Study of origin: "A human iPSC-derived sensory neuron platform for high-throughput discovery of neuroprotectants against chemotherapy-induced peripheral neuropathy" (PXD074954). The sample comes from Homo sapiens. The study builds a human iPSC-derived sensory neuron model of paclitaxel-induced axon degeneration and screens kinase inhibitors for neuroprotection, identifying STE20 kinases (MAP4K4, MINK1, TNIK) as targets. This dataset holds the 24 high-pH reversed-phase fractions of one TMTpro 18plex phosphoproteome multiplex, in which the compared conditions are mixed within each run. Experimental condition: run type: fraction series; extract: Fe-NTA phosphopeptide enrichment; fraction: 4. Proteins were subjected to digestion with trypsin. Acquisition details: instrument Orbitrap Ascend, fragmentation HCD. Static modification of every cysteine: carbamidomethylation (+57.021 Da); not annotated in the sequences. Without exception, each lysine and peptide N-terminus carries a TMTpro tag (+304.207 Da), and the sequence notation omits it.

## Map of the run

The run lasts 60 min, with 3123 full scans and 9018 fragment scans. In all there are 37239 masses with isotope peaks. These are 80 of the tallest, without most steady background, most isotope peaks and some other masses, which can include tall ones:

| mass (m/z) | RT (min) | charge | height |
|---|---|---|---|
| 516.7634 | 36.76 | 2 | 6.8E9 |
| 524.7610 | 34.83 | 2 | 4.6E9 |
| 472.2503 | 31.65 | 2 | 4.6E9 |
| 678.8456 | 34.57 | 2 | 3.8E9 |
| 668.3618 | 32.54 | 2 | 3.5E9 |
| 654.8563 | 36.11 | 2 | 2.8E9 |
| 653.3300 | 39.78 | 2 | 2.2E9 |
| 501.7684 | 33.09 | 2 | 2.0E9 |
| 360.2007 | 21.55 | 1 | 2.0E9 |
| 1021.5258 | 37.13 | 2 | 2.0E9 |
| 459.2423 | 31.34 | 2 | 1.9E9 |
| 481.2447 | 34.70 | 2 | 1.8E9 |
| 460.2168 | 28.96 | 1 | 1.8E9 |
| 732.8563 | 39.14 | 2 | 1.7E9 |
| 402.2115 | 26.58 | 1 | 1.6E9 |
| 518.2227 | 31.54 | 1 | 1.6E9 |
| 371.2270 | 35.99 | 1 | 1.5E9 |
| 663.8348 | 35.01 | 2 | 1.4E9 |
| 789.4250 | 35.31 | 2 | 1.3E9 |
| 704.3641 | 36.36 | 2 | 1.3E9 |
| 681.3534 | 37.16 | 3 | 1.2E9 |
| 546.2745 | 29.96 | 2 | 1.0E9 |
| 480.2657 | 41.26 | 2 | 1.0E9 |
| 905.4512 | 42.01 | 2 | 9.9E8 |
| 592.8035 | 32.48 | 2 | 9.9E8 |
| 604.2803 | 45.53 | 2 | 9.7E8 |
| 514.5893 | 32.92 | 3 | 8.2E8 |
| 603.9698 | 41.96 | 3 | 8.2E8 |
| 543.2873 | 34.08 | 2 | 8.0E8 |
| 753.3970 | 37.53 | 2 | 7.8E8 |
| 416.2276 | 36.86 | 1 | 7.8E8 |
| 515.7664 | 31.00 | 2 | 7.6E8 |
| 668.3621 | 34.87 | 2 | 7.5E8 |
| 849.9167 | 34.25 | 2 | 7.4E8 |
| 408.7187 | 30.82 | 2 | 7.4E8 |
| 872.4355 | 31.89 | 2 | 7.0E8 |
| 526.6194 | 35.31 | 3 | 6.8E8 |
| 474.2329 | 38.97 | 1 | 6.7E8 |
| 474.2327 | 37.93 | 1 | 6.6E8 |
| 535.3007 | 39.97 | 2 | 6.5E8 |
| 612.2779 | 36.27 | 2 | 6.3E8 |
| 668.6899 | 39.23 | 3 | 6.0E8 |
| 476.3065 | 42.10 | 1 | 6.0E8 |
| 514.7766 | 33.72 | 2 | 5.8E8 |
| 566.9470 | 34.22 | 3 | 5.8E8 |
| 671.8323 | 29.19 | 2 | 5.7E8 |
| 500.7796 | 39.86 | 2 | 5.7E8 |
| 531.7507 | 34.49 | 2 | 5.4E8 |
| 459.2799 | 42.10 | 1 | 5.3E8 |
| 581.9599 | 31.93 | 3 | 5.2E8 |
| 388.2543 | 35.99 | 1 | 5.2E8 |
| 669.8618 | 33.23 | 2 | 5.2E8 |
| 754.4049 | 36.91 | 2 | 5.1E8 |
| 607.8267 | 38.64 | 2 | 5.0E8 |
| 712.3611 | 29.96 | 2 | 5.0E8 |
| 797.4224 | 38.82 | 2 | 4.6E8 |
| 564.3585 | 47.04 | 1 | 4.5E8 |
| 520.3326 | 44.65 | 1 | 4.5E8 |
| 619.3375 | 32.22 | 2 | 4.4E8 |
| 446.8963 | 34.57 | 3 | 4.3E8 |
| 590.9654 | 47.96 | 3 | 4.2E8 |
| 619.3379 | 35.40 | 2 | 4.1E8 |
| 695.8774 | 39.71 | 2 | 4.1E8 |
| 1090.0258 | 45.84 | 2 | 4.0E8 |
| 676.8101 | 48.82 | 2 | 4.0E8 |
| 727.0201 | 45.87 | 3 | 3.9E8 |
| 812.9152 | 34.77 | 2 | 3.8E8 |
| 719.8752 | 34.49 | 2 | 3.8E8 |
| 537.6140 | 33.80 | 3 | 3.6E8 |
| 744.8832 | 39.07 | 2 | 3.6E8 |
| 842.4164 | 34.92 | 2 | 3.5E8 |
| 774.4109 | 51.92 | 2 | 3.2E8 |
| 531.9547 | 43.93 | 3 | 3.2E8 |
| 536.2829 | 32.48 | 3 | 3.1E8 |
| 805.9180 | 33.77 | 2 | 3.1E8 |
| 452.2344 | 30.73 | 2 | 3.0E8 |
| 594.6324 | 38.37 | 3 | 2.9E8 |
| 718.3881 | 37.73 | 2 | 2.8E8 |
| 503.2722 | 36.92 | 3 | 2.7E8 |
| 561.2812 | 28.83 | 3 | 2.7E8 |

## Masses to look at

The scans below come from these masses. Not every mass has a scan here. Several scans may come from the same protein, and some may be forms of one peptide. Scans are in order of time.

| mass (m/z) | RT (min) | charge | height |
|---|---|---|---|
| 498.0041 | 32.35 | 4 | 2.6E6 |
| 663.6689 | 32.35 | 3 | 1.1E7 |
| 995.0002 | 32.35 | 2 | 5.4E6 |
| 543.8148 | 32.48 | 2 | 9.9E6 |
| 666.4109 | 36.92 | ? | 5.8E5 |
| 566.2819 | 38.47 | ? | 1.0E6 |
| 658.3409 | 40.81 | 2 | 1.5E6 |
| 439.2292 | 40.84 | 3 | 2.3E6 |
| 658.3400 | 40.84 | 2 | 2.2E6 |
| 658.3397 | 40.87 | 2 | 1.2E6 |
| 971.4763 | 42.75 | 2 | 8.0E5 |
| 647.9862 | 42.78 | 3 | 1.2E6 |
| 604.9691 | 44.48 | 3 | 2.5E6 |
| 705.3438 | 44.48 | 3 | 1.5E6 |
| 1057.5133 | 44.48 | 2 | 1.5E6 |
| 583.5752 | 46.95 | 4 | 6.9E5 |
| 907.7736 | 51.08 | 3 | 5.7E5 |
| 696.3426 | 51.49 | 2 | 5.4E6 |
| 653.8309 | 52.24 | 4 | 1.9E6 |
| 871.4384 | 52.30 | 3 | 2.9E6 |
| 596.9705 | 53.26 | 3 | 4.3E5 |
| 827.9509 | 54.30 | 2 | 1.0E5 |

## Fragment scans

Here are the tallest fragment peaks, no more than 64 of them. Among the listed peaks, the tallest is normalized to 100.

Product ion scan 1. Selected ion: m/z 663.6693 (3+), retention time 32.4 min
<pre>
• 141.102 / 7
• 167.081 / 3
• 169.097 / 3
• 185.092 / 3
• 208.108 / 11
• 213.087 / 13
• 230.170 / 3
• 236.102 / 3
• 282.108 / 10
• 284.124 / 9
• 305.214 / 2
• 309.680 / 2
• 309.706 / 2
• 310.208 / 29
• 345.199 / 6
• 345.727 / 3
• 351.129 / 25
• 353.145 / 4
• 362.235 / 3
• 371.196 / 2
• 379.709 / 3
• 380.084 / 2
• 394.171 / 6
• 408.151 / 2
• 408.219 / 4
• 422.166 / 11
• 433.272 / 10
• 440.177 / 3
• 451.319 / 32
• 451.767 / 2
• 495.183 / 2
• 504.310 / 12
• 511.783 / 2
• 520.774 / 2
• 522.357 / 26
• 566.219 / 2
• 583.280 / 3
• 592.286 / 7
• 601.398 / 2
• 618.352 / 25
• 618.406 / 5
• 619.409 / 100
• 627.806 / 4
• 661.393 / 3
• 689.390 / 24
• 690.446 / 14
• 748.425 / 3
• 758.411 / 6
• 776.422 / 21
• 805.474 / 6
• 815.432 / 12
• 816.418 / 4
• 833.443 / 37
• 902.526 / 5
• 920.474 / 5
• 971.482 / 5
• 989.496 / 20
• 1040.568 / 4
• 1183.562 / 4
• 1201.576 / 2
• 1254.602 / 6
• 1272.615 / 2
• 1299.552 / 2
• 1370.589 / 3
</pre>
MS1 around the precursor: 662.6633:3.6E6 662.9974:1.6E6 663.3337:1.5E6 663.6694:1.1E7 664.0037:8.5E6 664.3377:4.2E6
Possible peptides:
#1 GAANASGSS[Phospho]PDAPAK (0.99)
Interpreted peaks: 451.319: y_1, 522.357: y_2, 619.409: y_3, 310.208: y_3^2, 690.446: y_4, 345.727: y_4^2, 805.474: y_5, 902.526: y_6, 451.767: y_6^2, 362.235: b_1, 433.272: b_2, 504.310: b_3, 618.352: b_4, 689.390: b_5, 776.422: b_6, 833.443: b_7, 920.474: b_8, 1299.552: b_11, 1370.589: b_12, 601.398: y_3-H2O, 758.411: b_6-H2O, 815.432: b_7-H2O, 816.418: b_7-NH3, 989.496: b_9-H3PO4, 1201.576: b_11-H3PO4, 1272.615: b_12-H3PO4, 661.393: a_5, 748.425: a_6, 141.102: AP-CO internal, 169.097: AP internal, 185.092: PD-CO internal, 213.087: PD internal, 284.124: PDA internal, 380.084: S[Phospho]PD internal, 305.214: intact tag

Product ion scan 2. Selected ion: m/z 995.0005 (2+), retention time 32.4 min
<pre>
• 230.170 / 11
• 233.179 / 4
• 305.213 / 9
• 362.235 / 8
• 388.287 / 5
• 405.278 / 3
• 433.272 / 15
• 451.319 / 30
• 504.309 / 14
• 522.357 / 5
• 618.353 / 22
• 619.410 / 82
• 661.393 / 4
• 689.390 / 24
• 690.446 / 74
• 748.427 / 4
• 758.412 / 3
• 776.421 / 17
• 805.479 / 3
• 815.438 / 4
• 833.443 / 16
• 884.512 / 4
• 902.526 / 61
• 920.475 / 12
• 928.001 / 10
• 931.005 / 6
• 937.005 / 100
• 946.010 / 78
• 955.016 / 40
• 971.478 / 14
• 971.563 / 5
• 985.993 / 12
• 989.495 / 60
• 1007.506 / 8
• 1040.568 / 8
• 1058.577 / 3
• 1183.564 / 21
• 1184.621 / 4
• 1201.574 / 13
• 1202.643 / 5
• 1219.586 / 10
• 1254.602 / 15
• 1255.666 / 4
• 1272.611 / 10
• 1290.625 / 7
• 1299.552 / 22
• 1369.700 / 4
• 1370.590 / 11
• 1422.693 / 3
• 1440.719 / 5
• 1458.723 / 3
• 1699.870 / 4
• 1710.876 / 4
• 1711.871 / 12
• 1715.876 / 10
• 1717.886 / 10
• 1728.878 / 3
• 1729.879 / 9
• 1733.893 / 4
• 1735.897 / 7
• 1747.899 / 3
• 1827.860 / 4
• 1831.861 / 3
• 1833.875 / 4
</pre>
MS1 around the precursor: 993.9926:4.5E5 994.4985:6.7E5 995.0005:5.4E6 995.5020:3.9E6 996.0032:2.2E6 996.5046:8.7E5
The same neutral mass as scan 1, in a different charge state and at about the same time. Recurring here: scan 1's b_11, b_12, y_1, y_2, y_3, y_4, y_5 and y_6.
Possible peptides:
#1 GAANASGSS[Phospho]PDAPAK (0.99)
Interpreted peaks: 451.319: y_1, 522.357: y_2, 619.410: y_3, 690.446: y_4, 805.479: y_5, 902.526: y_6, 362.235: b_1, 433.272: b_2, 504.309: b_3, 618.353: b_4, 689.390: b_5, 776.421: b_6, 833.443: b_7, 920.475: b_8, 1299.552: b_11, 1370.590: b_12, 884.512: y_6-H2O, 1058.577: y_8-H3PO4, 1202.643: y_10-H3PO4, 758.412: b_6-H2O, 815.438: b_7-H2O, 989.495: b_9-H3PO4, 1201.574: b_11-H3PO4, 1272.611: b_12-H3PO4, 405.278: a_2, 661.393: a_5, 748.427: a_6, 946.010: precursor-H3PO4^2, 985.993: precursor-H2O^2, 305.213: intact tag

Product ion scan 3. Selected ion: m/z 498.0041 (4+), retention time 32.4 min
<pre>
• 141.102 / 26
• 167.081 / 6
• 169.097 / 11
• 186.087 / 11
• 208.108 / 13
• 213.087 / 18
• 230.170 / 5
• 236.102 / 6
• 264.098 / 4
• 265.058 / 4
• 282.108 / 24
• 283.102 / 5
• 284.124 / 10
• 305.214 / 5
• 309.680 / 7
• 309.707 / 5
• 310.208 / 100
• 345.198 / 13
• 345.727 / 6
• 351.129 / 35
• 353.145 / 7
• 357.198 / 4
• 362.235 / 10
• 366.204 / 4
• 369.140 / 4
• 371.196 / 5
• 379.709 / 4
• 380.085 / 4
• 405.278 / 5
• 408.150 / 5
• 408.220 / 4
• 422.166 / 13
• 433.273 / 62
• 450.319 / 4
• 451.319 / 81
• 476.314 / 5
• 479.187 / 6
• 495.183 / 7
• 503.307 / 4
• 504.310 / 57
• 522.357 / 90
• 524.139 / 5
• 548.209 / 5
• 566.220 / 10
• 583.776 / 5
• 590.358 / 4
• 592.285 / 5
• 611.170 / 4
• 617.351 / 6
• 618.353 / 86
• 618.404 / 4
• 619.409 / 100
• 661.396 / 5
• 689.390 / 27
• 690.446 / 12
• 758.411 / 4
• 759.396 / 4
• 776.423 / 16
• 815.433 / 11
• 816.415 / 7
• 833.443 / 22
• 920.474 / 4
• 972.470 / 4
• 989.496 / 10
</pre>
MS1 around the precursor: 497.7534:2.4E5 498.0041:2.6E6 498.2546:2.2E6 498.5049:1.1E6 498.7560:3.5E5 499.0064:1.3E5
Same neutral mass as scan 2, in a different charge state and at about the same time. The peaks in common include that scan's b_5, b_6, b_7, b_8, y_1, y_2, y_3 and y_4.
Possible peptides:
#1 GAANASGSS[Phospho]PDAPAK (0.98)
Interpreted peaks: 451.319: y_1, 522.357: y_2, 619.409: y_3, 310.208: y_3^2, 690.446: y_4, 345.727: y_4^2, 362.235: b_1, 433.273: b_2, 504.310: b_3, 618.353: b_4, 689.390: b_5, 776.423: b_6, 833.443: b_7, 920.474: b_8, 758.411: b_6-H2O, 759.396: b_6-NH3, 815.433: b_7-H2O, 816.415: b_7-NH3, 989.496: b_9-H3PO4, 405.278: a_2, 476.314: a_3, 590.358: a_4, 661.396: a_5, 141.102: AP-CO internal, 169.097: AP internal, 186.087: AN internal, 213.087: PD internal, 265.058: S[Phospho]P internal, 284.124: PDA internal, 380.085: S[Phospho]PD internal, 305.214: intact tag

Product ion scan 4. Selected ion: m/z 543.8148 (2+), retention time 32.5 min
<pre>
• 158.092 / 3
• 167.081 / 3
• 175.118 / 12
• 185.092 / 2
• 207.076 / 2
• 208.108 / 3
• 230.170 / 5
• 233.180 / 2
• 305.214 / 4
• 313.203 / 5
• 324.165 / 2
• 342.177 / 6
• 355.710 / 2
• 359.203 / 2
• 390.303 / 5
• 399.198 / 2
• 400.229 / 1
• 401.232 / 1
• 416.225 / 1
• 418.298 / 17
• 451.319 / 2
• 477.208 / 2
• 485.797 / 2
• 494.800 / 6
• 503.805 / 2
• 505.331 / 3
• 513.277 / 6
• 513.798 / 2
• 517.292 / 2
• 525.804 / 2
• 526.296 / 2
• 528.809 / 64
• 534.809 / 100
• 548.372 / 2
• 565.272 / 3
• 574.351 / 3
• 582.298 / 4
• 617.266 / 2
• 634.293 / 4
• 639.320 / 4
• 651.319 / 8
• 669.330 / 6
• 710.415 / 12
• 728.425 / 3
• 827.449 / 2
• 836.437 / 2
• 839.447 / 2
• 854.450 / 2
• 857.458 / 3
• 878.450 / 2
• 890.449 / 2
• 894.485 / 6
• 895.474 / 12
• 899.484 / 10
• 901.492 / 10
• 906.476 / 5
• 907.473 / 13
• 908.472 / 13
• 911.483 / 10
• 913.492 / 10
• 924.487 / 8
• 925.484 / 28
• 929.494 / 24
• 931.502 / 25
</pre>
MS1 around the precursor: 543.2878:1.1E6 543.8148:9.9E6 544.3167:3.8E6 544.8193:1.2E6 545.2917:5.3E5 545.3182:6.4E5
Possible peptides:
#1 LSS[Dehydrated]PGPSR (0.90)
Interpreted peaks: 175.118: y_1, 359.203: y_3, 416.225: y_4, 513.277: y_5, 582.298: y_6, 669.330: y_7, 418.298: b_1, 505.331: b_2, 574.351: b_3, 728.425: b_5, 158.092: y_1-NH3, 342.177: y_3-NH3, 399.198: y_4-NH3, 565.272: y_6-NH3, 651.319: y_7-H2O, 710.415: b_5-H2O, 390.303: a_1, 534.809: precursor-H2O^2, 305.214: intact tag

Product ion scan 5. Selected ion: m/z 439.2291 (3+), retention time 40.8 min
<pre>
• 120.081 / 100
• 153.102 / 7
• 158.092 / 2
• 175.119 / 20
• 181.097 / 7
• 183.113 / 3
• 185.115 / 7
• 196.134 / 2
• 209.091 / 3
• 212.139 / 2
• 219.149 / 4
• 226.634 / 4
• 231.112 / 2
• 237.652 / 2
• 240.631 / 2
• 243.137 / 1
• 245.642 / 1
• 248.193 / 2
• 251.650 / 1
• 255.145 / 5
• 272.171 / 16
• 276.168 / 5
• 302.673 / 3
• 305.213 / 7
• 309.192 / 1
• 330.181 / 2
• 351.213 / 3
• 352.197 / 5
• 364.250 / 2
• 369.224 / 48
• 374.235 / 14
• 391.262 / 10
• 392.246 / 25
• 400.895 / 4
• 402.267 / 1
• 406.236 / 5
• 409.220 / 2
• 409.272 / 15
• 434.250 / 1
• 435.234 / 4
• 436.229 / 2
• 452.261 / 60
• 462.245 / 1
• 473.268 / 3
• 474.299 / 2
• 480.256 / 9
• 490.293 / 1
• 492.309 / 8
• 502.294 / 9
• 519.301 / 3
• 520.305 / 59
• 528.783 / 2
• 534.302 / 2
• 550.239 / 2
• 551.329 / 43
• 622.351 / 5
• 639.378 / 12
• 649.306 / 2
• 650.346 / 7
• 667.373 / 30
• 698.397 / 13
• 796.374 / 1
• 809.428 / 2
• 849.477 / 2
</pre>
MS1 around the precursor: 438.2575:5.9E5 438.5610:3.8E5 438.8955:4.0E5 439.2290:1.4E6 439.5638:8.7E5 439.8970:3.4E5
Possible peptides:
#1 SQFVT[Phospho]PPR (0.99)
Interpreted peaks: 175.119: y_1, 272.171: y_2, 369.224: y_3, 185.115: y_3^2, 550.239: y_4, 649.306: y_5, 796.374: y_6, 392.246: b_1, 520.305: b_2, 667.373: b_3, 158.092: y_1-NH3, 255.145: y_2-NH3, 351.213: y_3-H2O, 352.197: y_3-NH3, 452.261: y_4-H3PO4, 226.634: y_4-H3PO4^2, 551.329: y_5-H3PO4, 276.168: y_5-H3PO4^2, 698.397: y_6-H3PO4, 502.294: b_2-H2O, 650.346: b_3-NH3, 849.477: b_5-H3PO4, 364.250: a_1, 492.309: a_2, 639.378: a_3, 120.081: immonium F, 305.213: intact tag

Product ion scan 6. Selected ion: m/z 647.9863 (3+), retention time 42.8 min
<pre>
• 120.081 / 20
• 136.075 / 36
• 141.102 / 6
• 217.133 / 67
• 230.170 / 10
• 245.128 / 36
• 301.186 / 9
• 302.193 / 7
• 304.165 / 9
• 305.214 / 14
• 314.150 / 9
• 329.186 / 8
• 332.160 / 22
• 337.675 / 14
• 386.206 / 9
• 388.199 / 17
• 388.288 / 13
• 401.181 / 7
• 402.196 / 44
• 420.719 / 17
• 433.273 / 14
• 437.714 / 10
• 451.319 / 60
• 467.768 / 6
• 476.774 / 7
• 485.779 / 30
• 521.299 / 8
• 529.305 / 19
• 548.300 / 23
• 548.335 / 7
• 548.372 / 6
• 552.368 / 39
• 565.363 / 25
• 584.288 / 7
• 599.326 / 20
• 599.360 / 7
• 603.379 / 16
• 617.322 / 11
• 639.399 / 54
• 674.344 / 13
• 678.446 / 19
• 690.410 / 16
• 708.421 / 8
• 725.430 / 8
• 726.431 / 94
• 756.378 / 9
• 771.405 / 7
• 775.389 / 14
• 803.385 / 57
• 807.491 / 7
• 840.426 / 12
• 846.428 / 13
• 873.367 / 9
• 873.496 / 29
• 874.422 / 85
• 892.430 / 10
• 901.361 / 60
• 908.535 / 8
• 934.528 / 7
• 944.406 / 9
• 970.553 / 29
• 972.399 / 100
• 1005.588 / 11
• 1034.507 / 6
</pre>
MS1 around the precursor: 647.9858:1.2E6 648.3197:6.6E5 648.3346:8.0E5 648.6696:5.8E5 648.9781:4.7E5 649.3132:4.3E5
Possible peptides:
#1 QDS[Phospho]GEAPFSSTK (0.99)
Interpreted peaks: 451.319: y_1, 552.368: y_2, 639.399: y_3, 726.431: y_4, 873.496: y_5, 970.553: y_6, 485.779: y_6^2, 521.299: y_7^2, 433.273: b_1, 548.300: b_2, 901.361: b_5, 972.399: b_6, 708.421: y_4-H2O, 476.774: y_6-H2O^2, 617.322: b_3-H3PO4, 674.344: b_4-H3PO4, 803.385: b_5-H3PO4, 874.422: b_6-H3PO4, 873.367: a_5, 944.406: a_6, 217.133: PF-CO internal, 245.128: PF internal, 314.150: PFS-H2O internal, 332.160: PFS internal, 120.081: immonium F, 305.214: intact tag

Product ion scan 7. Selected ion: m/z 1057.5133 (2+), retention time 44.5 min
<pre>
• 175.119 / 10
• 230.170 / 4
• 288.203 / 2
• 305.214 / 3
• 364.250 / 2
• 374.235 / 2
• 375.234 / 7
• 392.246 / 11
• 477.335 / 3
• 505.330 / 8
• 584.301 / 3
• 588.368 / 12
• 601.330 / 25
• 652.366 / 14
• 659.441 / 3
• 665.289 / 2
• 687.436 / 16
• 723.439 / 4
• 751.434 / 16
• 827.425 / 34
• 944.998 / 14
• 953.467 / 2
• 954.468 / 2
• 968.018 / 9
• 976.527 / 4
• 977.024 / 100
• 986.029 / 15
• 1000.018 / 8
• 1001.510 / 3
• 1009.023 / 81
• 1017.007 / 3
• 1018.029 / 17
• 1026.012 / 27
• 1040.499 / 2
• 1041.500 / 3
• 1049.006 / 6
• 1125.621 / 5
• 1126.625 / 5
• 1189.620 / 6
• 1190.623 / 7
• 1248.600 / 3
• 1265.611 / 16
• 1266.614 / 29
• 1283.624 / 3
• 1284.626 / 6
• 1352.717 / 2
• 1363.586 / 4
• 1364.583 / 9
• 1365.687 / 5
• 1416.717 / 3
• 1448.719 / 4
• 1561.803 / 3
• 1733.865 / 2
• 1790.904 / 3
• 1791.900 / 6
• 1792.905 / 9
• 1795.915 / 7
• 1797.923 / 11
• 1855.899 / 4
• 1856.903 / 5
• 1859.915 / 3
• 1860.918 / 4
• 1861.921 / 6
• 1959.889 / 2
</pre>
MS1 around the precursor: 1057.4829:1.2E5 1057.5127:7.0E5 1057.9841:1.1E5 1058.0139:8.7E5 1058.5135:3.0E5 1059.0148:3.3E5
Possible peptides:
#1 SLM[Oxidation]VPQSGS[Phospho]PEPESIR (0.95)
#2 SLM[Oxidation]VPQS[Phospho]GSPEPESIR (0.05)
The doubt is over which residue is modified.
Interpreted peaks, taking the likeliest candidate: 175.119: y_1, 288.203: y_2, 375.234: y_3, 601.330: y_5, 827.425: y_7, 1363.586: y_12, 392.246: b_1, 505.330: b_2, 652.366: b_3, 751.434: b_4, 584.301: y_5-NH3, 953.467: y_9-H3PO4, 1040.499: y_10-H3PO4, 1265.611: y_12-H3PO4, 588.368: b_3-CH4SO, 687.436: b_4-CH4SO, 1189.620: b_9-H3PO4, 364.250: a_1, 477.335: a_2, 723.439: a_4, 1049.006: precursor-NH3^2, 305.214: intact tag, 954.468: y_9-H3PO4 iso1, 1190.623: b_9-H3PO4 iso1

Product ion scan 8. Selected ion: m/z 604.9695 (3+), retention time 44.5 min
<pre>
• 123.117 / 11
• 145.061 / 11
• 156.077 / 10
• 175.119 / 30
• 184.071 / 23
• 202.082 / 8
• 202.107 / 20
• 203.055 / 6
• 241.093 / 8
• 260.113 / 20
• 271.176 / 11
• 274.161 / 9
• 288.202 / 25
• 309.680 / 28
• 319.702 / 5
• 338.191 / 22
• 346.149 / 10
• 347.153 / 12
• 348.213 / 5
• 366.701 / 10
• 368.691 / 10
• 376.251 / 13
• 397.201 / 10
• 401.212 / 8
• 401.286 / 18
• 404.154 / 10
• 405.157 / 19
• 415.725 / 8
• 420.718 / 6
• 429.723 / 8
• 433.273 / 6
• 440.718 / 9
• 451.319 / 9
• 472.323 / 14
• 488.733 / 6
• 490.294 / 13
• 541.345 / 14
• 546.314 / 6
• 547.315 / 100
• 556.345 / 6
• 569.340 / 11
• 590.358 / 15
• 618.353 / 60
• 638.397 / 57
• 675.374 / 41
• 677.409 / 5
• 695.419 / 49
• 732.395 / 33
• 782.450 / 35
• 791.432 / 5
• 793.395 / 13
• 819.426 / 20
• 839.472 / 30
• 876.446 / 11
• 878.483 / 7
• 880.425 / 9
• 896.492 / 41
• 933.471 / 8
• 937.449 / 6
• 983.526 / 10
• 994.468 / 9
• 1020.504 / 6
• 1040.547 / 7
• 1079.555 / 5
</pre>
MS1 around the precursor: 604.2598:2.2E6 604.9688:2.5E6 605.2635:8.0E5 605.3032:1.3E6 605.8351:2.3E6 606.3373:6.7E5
Possible peptides:
#1 AGGGAGGSGGSGPS[Phospho]AILR (0.99)
Interpreted peaks: 175.119: y_1, 288.202: y_2, 401.286: y_3, 472.323: y_4, 368.691: y_6^2, 793.395: y_7, 397.201: y_7^2, 880.425: y_8, 440.718: y_8^2, 937.449: y_9, 994.468: y_10, 376.251: b_1, 433.273: b_2, 490.294: b_3, 547.315: b_4, 618.353: b_5, 675.374: b_6, 732.395: b_7, 819.426: b_8, 876.446: b_9, 933.471: b_10, 1020.504: b_11, 271.176: y_2-NH3, 541.345: y_5-H3PO4, 638.397: y_6-H3PO4, 319.702: y_6-H3PO4^2, 695.419: y_7-H3PO4, 348.213: y_7-H3PO4^2, 782.450: y_8-H3PO4, 839.472: y_9-H3PO4, 896.492: y_10-H3PO4, 488.733: y_10-H2O^2, 983.526: y_11-H3PO4, 1040.547: y_12-H3PO4, 590.358: a_5, 791.432: a_8, 145.061: GS internal, 184.071: GGS-H2O internal, 202.082: GGS internal

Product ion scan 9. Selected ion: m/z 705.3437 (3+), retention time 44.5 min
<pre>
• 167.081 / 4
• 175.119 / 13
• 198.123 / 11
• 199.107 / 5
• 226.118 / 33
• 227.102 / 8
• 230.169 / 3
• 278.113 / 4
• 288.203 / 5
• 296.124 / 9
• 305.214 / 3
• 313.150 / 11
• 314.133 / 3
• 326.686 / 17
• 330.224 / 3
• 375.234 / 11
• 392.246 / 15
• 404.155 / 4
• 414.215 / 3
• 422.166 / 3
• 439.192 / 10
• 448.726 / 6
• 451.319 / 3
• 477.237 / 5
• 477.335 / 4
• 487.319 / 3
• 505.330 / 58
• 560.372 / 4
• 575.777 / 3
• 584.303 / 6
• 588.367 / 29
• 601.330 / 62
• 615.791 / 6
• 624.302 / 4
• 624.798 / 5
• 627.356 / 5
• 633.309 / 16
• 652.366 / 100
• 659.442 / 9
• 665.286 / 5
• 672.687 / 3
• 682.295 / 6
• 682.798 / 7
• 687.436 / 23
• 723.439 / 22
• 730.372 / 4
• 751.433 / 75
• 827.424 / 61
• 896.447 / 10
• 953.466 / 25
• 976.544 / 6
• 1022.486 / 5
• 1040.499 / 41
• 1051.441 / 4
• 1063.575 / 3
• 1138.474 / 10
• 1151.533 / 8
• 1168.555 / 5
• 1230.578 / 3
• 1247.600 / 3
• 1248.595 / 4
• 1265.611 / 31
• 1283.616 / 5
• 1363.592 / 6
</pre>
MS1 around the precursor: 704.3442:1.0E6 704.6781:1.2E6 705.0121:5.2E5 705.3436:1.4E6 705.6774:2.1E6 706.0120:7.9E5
Same neutral mass as scan 7, in a different charge state and at about the same time. Shared peaks include scan 7's b_3, b_4, y_1, y_2, y_3, y_5, y_7 and y_12.
Possible peptides:
#1 SLM[Oxidation]VPQSGS[Phospho]PEPESIR (0.99)
Interpreted peaks: 175.119: y_1, 288.203: y_2, 375.234: y_3, 601.330: y_5, 730.372: y_6, 827.424: y_7, 414.215: y_7^2, 1051.441: y_9, 1138.474: y_10, 1363.592: y_12, 682.295: y_12^2, 392.246: b_1, 505.330: b_2, 652.366: b_3, 751.433: b_4, 976.544: b_6, 1063.575: b_7, 584.303: y_5-NH3, 896.447: y_8-H3PO4, 448.726: y_8-H3PO4^2, 953.466: y_9-H3PO4, 477.237: y_9-H3PO4^2, 1040.499: y_10-H3PO4, 1168.555: y_11-H3PO4, 1265.611: y_12-H3PO4, 633.309: y_12-H3PO4^2, 487.319: b_2-H2O, 588.367: b_3-CH4SO, 687.436: b_4-CH4SO, 477.335: a_2, 723.439: a_4, 672.687: precursor-H3PO4^3, 198.123: PQ-CO internal, 199.107: PE-CO internal, 226.118: PQ internal, 227.102: PE internal, 296.124: PES-H2O internal, 313.150: PQS internal, 314.133: PES internal, 305.214: intact tag, 682.798: y_12^2 iso1

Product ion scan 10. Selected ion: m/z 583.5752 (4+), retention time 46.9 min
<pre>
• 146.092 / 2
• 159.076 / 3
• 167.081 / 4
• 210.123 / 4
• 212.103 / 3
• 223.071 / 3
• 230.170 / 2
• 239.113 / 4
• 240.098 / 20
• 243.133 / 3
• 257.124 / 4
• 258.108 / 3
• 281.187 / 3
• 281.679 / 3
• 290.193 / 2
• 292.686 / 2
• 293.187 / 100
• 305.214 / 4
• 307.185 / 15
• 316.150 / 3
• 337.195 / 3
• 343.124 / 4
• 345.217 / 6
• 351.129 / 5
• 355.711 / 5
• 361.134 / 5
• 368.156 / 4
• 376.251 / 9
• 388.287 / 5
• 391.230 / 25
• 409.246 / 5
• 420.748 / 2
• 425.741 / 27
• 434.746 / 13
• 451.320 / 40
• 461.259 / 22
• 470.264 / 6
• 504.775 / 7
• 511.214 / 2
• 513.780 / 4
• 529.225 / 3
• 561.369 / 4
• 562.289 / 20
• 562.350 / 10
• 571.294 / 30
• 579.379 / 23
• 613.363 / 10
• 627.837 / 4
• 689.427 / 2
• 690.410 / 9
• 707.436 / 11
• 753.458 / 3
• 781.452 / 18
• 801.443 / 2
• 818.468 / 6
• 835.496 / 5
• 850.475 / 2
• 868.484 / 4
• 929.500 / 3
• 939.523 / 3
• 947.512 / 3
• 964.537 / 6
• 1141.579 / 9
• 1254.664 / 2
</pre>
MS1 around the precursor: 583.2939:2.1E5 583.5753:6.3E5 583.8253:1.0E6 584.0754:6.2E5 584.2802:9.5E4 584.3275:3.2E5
Possible peptides:
#1 RSANT[Phospho]QVVREVQQK (0.40)
#2 RS[Phospho]ANTQVVREVQQK (0.35)
The doubt is over which residue is modified.
Interpreted peaks, taking the likeliest candidate: 451.320: y_1, 579.379: y_2, 290.193: y_2^2, 707.436: y_3, 561.369: y_2-H2O, 562.350: y_2-NH3, 281.679: y_2-NH3^2, 689.427: y_3-H2O, 690.410: y_3-NH3, 305.214: intact tag

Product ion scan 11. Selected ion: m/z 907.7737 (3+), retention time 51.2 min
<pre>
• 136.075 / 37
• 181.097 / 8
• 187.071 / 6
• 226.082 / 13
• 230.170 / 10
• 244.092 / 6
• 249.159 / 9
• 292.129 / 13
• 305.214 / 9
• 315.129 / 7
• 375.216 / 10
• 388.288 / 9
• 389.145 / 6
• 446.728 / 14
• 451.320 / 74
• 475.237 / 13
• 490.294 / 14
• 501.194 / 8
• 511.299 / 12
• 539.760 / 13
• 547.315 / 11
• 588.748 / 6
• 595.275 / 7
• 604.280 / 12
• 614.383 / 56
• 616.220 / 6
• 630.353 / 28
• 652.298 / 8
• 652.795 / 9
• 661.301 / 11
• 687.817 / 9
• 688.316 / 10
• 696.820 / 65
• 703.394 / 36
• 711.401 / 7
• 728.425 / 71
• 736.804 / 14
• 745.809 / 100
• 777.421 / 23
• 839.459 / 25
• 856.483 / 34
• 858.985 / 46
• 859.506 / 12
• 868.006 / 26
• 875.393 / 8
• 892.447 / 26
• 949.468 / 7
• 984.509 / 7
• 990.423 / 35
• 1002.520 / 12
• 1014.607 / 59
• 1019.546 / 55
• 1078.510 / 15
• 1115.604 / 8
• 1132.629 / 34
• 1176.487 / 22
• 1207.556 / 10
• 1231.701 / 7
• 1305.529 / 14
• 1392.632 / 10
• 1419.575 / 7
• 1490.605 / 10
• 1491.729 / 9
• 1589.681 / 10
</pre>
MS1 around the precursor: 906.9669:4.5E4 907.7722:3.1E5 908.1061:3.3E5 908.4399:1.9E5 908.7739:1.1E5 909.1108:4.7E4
Possible peptides:
#1 GQGT[Phospho]FDGEENAVLYQNYK (0.99)
Interpreted peaks: 451.320: y_1, 614.383: y_2, 728.425: y_3, 856.483: y_4, 1019.546: y_5, 1132.629: y_6, 1231.701: y_7, 490.294: b_2, 547.315: b_3, 875.393: b_5, 990.423: b_6, 1176.487: b_8, 1305.529: b_9, 1419.575: b_10, 1490.605: b_11, 1589.681: b_12, 711.401: y_3-NH3, 839.459: y_4-NH3, 1002.520: y_5-NH3, 1115.604: y_6-NH3, 630.353: b_4-H3PO4, 777.421: b_5-H3PO4, 892.447: b_6-H3PO4, 949.468: b_7-H3PO4, 1078.510: b_8-H3PO4, 1207.556: b_9-H3PO4, 1392.632: b_11-H3PO4, 187.071: GE internal, 226.082: EN-H2O internal, 244.092: EN internal, 292.129: YQ internal, 315.129: ENA internal, 136.075: immonium Y, 305.214: intact tag

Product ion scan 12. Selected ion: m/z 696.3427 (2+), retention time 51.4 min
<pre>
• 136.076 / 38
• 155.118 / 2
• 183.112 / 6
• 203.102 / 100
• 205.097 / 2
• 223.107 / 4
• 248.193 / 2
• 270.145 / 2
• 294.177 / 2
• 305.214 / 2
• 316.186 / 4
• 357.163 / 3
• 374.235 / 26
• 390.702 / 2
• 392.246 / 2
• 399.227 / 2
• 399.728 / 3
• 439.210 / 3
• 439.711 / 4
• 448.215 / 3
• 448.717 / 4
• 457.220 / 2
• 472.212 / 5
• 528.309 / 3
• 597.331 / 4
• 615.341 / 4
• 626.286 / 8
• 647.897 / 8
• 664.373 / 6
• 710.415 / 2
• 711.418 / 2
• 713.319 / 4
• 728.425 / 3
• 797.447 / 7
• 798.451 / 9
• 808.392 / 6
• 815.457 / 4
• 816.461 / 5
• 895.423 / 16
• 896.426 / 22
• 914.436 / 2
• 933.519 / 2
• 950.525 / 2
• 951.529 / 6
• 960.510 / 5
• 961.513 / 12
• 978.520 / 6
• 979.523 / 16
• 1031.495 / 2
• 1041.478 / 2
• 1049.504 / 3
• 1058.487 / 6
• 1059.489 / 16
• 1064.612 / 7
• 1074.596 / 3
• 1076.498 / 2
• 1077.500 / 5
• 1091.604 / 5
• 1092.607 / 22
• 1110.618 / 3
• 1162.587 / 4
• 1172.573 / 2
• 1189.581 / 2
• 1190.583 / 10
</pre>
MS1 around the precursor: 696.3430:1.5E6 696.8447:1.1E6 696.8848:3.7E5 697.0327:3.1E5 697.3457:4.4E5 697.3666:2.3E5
Possible peptides:
#1 S[Phospho]PGSISYLPS (0.99)
Interpreted peaks: 203.102: y_2, 316.186: y_3, 472.212: b_1, 626.286: b_3, 713.319: b_4, 1076.498: b_7, 1189.581: b_8, 528.309: b_3-H3PO4, 615.341: b_4-H3PO4, 728.425: b_5-H3PO4, 808.392: b_5-H2O, 815.457: b_6-H3PO4, 895.423: b_6-H2O, 978.520: b_7-H3PO4, 1058.487: b_7-H2O, 1091.604: b_8-H3PO4, 136.076: immonium Y, 305.214: intact tag

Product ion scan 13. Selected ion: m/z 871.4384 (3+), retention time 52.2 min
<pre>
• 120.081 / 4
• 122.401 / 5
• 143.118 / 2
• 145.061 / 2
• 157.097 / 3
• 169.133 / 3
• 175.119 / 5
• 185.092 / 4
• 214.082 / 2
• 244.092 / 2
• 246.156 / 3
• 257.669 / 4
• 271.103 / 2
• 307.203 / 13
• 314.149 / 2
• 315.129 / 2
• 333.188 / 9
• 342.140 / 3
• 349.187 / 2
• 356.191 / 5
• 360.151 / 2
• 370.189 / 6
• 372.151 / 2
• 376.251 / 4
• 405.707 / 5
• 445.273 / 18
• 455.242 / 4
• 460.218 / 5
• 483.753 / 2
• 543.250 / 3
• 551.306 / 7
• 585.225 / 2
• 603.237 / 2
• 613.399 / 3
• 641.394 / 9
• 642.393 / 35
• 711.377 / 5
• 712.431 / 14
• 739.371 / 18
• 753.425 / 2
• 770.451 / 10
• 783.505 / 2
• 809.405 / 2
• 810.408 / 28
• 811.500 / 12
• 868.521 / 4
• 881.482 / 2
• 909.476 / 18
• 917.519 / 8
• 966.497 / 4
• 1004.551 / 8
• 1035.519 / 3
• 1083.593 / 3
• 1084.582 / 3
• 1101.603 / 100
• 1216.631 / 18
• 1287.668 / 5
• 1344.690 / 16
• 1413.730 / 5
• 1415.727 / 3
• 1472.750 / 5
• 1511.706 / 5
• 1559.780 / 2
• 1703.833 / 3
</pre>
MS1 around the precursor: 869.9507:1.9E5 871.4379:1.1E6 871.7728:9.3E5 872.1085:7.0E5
Possible peptides:
#1 AS[Phospho]PVAVGSSGAGADPSFQPVLSAR (0.99)
Interpreted peaks: 175.119: y_1, 246.156: y_2, 333.188: y_3, 642.393: y_6, 770.451: y_7, 917.519: y_8, 1004.551: y_9, 1101.603: y_10, 551.306: y_10^2, 1216.631: y_11, 1287.668: y_12, 1344.690: y_13, 1415.727: y_14, 1472.750: y_15, 1559.780: y_16, 1703.833: y_18, 376.251: b_1, 543.250: b_2, 739.371: b_4, 810.408: b_5, 909.476: b_6, 966.497: b_7, 1511.706: b_14, 753.425: y_7-NH3, 1083.593: y_10-H2O, 1084.582: y_10-NH3, 445.273: b_2-H3PO4, 641.394: b_4-H3PO4, 712.431: b_5-H3PO4, 811.500: b_6-H3PO4, 868.521: b_7-H3PO4, 1413.730: b_14-H3PO4, 711.377: a_4, 881.482: a_6, 145.061: GS internal, 157.097: VG internal, 185.092: PS internal, 244.092: GAD internal, 315.129: AGAD internal, 460.218: PSFQ internal, 120.081: immonium F

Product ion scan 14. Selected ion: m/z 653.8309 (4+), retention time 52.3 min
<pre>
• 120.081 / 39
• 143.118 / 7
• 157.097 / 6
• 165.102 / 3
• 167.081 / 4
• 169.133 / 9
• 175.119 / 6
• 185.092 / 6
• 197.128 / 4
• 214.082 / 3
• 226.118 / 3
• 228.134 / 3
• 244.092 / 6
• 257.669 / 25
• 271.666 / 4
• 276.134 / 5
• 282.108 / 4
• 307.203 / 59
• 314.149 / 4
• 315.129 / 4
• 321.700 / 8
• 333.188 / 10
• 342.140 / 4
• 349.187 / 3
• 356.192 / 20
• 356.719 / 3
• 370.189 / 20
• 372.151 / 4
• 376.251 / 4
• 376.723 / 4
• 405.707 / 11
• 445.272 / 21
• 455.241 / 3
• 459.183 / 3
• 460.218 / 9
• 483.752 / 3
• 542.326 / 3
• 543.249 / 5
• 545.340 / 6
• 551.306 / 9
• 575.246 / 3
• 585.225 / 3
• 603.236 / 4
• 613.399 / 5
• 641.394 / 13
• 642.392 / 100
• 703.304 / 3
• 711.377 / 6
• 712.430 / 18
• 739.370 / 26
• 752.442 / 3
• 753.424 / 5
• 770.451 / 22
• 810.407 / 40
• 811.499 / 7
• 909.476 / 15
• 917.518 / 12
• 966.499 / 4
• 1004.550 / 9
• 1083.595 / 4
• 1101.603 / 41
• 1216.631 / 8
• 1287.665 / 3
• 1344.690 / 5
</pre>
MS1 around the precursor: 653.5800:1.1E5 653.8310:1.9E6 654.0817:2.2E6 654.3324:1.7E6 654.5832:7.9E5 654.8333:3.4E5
The same neutral mass as scan 13, in a different charge state and at about the same time. Shared peaks include that scan's y_7, y_8, y_9, y_10, y_10^2, y_11, y_12 and y_13.
Possible peptides:
#1 AS[Phospho]PVAVGSSGAGADPSFQPVLSAR (0.99)
Interpreted peaks: 175.119: y_1, 333.188: y_3, 545.340: y_5, 642.392: y_6, 321.700: y_6^2, 770.451: y_7, 917.518: y_8, 1004.550: y_9, 1101.603: y_10, 551.306: y_10^2, 1216.631: y_11, 1287.665: y_12, 1344.690: y_13, 376.251: b_1, 543.249: b_2, 739.370: b_4, 810.407: b_5, 909.476: b_6, 966.499: b_7, 752.442: y_7-H2O, 753.424: y_7-NH3, 376.723: y_7-H2O^2, 1083.595: y_10-H2O, 445.272: b_2-H3PO4, 542.326: b_3-H3PO4, 641.394: b_4-H3PO4, 712.430: b_5-H3PO4, 811.499: b_6-H3PO4, 711.377: a_4, 157.097: VG internal, 167.081: PS-H2O internal, 169.133: PV-CO internal, 185.092: PS internal, 197.128: PV internal, 226.118: QP internal, 228.134: AVG internal, 244.092: GAD internal, 276.134: FQ internal, 315.129: AGAD internal, 460.218: PSFQ internal, 120.081: immonium F

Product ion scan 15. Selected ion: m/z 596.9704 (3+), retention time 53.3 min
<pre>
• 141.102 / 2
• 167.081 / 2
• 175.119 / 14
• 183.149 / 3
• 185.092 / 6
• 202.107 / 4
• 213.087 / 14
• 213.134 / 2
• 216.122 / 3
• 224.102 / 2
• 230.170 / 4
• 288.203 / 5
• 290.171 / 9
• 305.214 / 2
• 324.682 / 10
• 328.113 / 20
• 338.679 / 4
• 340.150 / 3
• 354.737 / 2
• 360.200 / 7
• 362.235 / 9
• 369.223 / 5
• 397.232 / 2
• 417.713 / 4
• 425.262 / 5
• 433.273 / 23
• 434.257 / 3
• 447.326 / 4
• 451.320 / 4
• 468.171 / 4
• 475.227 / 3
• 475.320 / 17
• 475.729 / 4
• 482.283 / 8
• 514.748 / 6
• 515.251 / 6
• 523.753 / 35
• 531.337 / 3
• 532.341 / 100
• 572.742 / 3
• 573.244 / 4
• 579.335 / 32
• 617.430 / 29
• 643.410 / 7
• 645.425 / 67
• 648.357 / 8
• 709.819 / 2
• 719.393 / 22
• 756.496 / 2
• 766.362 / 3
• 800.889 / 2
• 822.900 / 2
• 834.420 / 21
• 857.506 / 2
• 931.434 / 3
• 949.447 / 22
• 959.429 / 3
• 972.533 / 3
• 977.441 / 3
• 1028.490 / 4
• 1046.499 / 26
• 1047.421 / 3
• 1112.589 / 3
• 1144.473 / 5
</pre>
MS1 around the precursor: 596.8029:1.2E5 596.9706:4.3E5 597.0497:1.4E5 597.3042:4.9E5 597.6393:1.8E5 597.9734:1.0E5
Possible peptides:
#1 GLGLPDDAS[Phospho]PGHLR (0.99)
Interpreted peaks: 175.119: y_1, 288.203: y_2, 425.262: y_3, 213.134: y_3^2, 482.283: y_4, 579.335: y_5, 290.171: y_5^2, 1047.421: y_9, 1144.473: y_10, 572.742: y_10^2, 362.235: b_1, 475.320: b_2, 532.341: b_3, 645.425: b_4, 857.506: b_6, 972.533: b_7, 648.357: y_6-H3PO4, 324.682: y_6-H3PO4^2, 719.393: y_7-H3PO4, 360.200: y_7-H3PO4^2, 834.420: y_8-H3PO4, 417.713: y_8-H3PO4^2, 949.447: y_9-H3PO4, 475.227: y_9-H3PO4^2, 1046.499: y_10-H3PO4, 523.753: y_10-H3PO4^2, 1112.589: b_9-H3PO4, 447.326: a_2, 617.430: a_4, 185.092: PD-CO internal, 213.087: PD internal, 328.113: PDD internal, 305.214: intact tag, 573.244: y_10^2 iso1

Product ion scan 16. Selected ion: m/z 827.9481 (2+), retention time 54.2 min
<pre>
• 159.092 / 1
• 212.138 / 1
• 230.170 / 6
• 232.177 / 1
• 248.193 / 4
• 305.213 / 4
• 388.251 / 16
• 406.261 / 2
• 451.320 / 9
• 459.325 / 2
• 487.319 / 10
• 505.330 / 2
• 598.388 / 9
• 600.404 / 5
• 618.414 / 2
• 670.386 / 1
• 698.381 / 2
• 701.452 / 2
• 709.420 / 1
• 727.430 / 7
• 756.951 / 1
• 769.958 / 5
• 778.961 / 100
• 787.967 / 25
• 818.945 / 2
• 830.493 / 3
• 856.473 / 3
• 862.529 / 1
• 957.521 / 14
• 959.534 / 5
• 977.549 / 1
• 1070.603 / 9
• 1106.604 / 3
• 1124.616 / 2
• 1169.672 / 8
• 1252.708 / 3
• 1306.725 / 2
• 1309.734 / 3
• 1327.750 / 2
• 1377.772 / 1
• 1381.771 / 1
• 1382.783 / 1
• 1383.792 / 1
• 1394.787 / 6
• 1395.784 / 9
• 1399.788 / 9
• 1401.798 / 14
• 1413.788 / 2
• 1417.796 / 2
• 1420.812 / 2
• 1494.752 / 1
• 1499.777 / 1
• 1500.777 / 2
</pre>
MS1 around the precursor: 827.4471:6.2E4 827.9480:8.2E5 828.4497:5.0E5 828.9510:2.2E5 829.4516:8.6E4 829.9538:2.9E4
Possible peptides:
#1 T[Phospho]VITEEFK (0.99)
Interpreted peaks: 451.320: y_1, 598.388: y_2, 727.430: y_3, 856.473: y_4, 957.521: y_5, 1070.603: y_6, 1169.672: y_7, 698.381: b_3, 709.420: y_3-H2O, 487.319: b_2-H3PO4, 600.404: b_3-H3PO4, 701.452: b_4-H3PO4, 830.493: b_5-H3PO4, 959.534: b_6-H3PO4, 1106.604: b_7-H3PO4, 670.386: a_3, 778.961: precursor-H3PO4^2, 818.945: precursor-H2O^2, 305.213: intact tag

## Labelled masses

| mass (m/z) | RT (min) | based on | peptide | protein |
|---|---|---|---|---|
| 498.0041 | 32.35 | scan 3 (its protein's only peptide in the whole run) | GAANASGSS[Phospho]PDAPAK | TRIO (rests on one peptide) |
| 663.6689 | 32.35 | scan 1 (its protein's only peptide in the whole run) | GAANASGSS[Phospho]PDAPAK | TRIO (rests on one peptide) |
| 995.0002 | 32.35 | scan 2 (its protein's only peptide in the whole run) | GAANASGSS[Phospho]PDAPAK | TRIO (rests on one peptide) |
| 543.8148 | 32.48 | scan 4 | LSS[Dehydrated]PGPSR | TXNRD3 |
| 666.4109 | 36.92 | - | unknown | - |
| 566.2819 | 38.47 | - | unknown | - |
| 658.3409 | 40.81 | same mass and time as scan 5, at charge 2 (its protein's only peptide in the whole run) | SQFVT[Phospho]PPR | KIF1B (rests on one peptide) |
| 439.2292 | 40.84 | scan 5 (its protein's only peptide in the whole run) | SQFVT[Phospho]PPR | KIF1B (rests on one peptide) |
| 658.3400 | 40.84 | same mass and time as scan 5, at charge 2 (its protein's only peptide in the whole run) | SQFVT[Phospho]PPR | KIF1B (rests on one peptide) |
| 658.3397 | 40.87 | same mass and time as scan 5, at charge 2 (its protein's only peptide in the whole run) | SQFVT[Phospho]PPR | KIF1B (rests on one peptide) |
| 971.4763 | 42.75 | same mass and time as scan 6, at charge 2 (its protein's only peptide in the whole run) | QDS[Phospho]GEAPFSSTK | TTC3 (rests on one peptide) |
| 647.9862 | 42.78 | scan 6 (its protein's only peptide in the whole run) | QDS[Phospho]GEAPFSSTK | TTC3 (rests on one peptide) |
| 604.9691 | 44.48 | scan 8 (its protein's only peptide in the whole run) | AGGGAGGSGGSGPS[Phospho]AILR | CACNG8 (rests on one peptide) |
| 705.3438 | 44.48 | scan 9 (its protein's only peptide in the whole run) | SLM[Oxidation]VPQSGS[Phospho]PEPESIR | MPDZ (rests on one peptide) |
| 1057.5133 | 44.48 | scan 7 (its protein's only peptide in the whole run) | SLM[Oxidation]VPQSGS[Phospho]PEPESIR (site uncertain) | MPDZ (rests on one peptide) |
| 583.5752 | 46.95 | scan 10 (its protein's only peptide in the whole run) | RSANT[Phospho]QVVREVQQK (only a guess) | ARHGAP1, if the peptide is right (rests on one peptide) |
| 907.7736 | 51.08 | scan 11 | GQGT[Phospho]FDGEENAVLYQNYK | ARHGEF26 |
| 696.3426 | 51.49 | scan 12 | S[Phospho]PGSISYLPS | NCOR1 |
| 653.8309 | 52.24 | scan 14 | AS[Phospho]PVAVGSSGAGADPSFQPVLSAR | AHDC1 |
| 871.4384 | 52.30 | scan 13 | AS[Phospho]PVAVGSSGAGADPSFQPVLSAR | AHDC1 |
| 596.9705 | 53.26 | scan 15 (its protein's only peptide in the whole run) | GLGLPDDAS[Phospho]PGHLR | PLPPR3 (rests on one peptide) |
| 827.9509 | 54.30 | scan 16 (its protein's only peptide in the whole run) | T[Phospho]VITEEFK | FUBP3 (rests on one peptide) |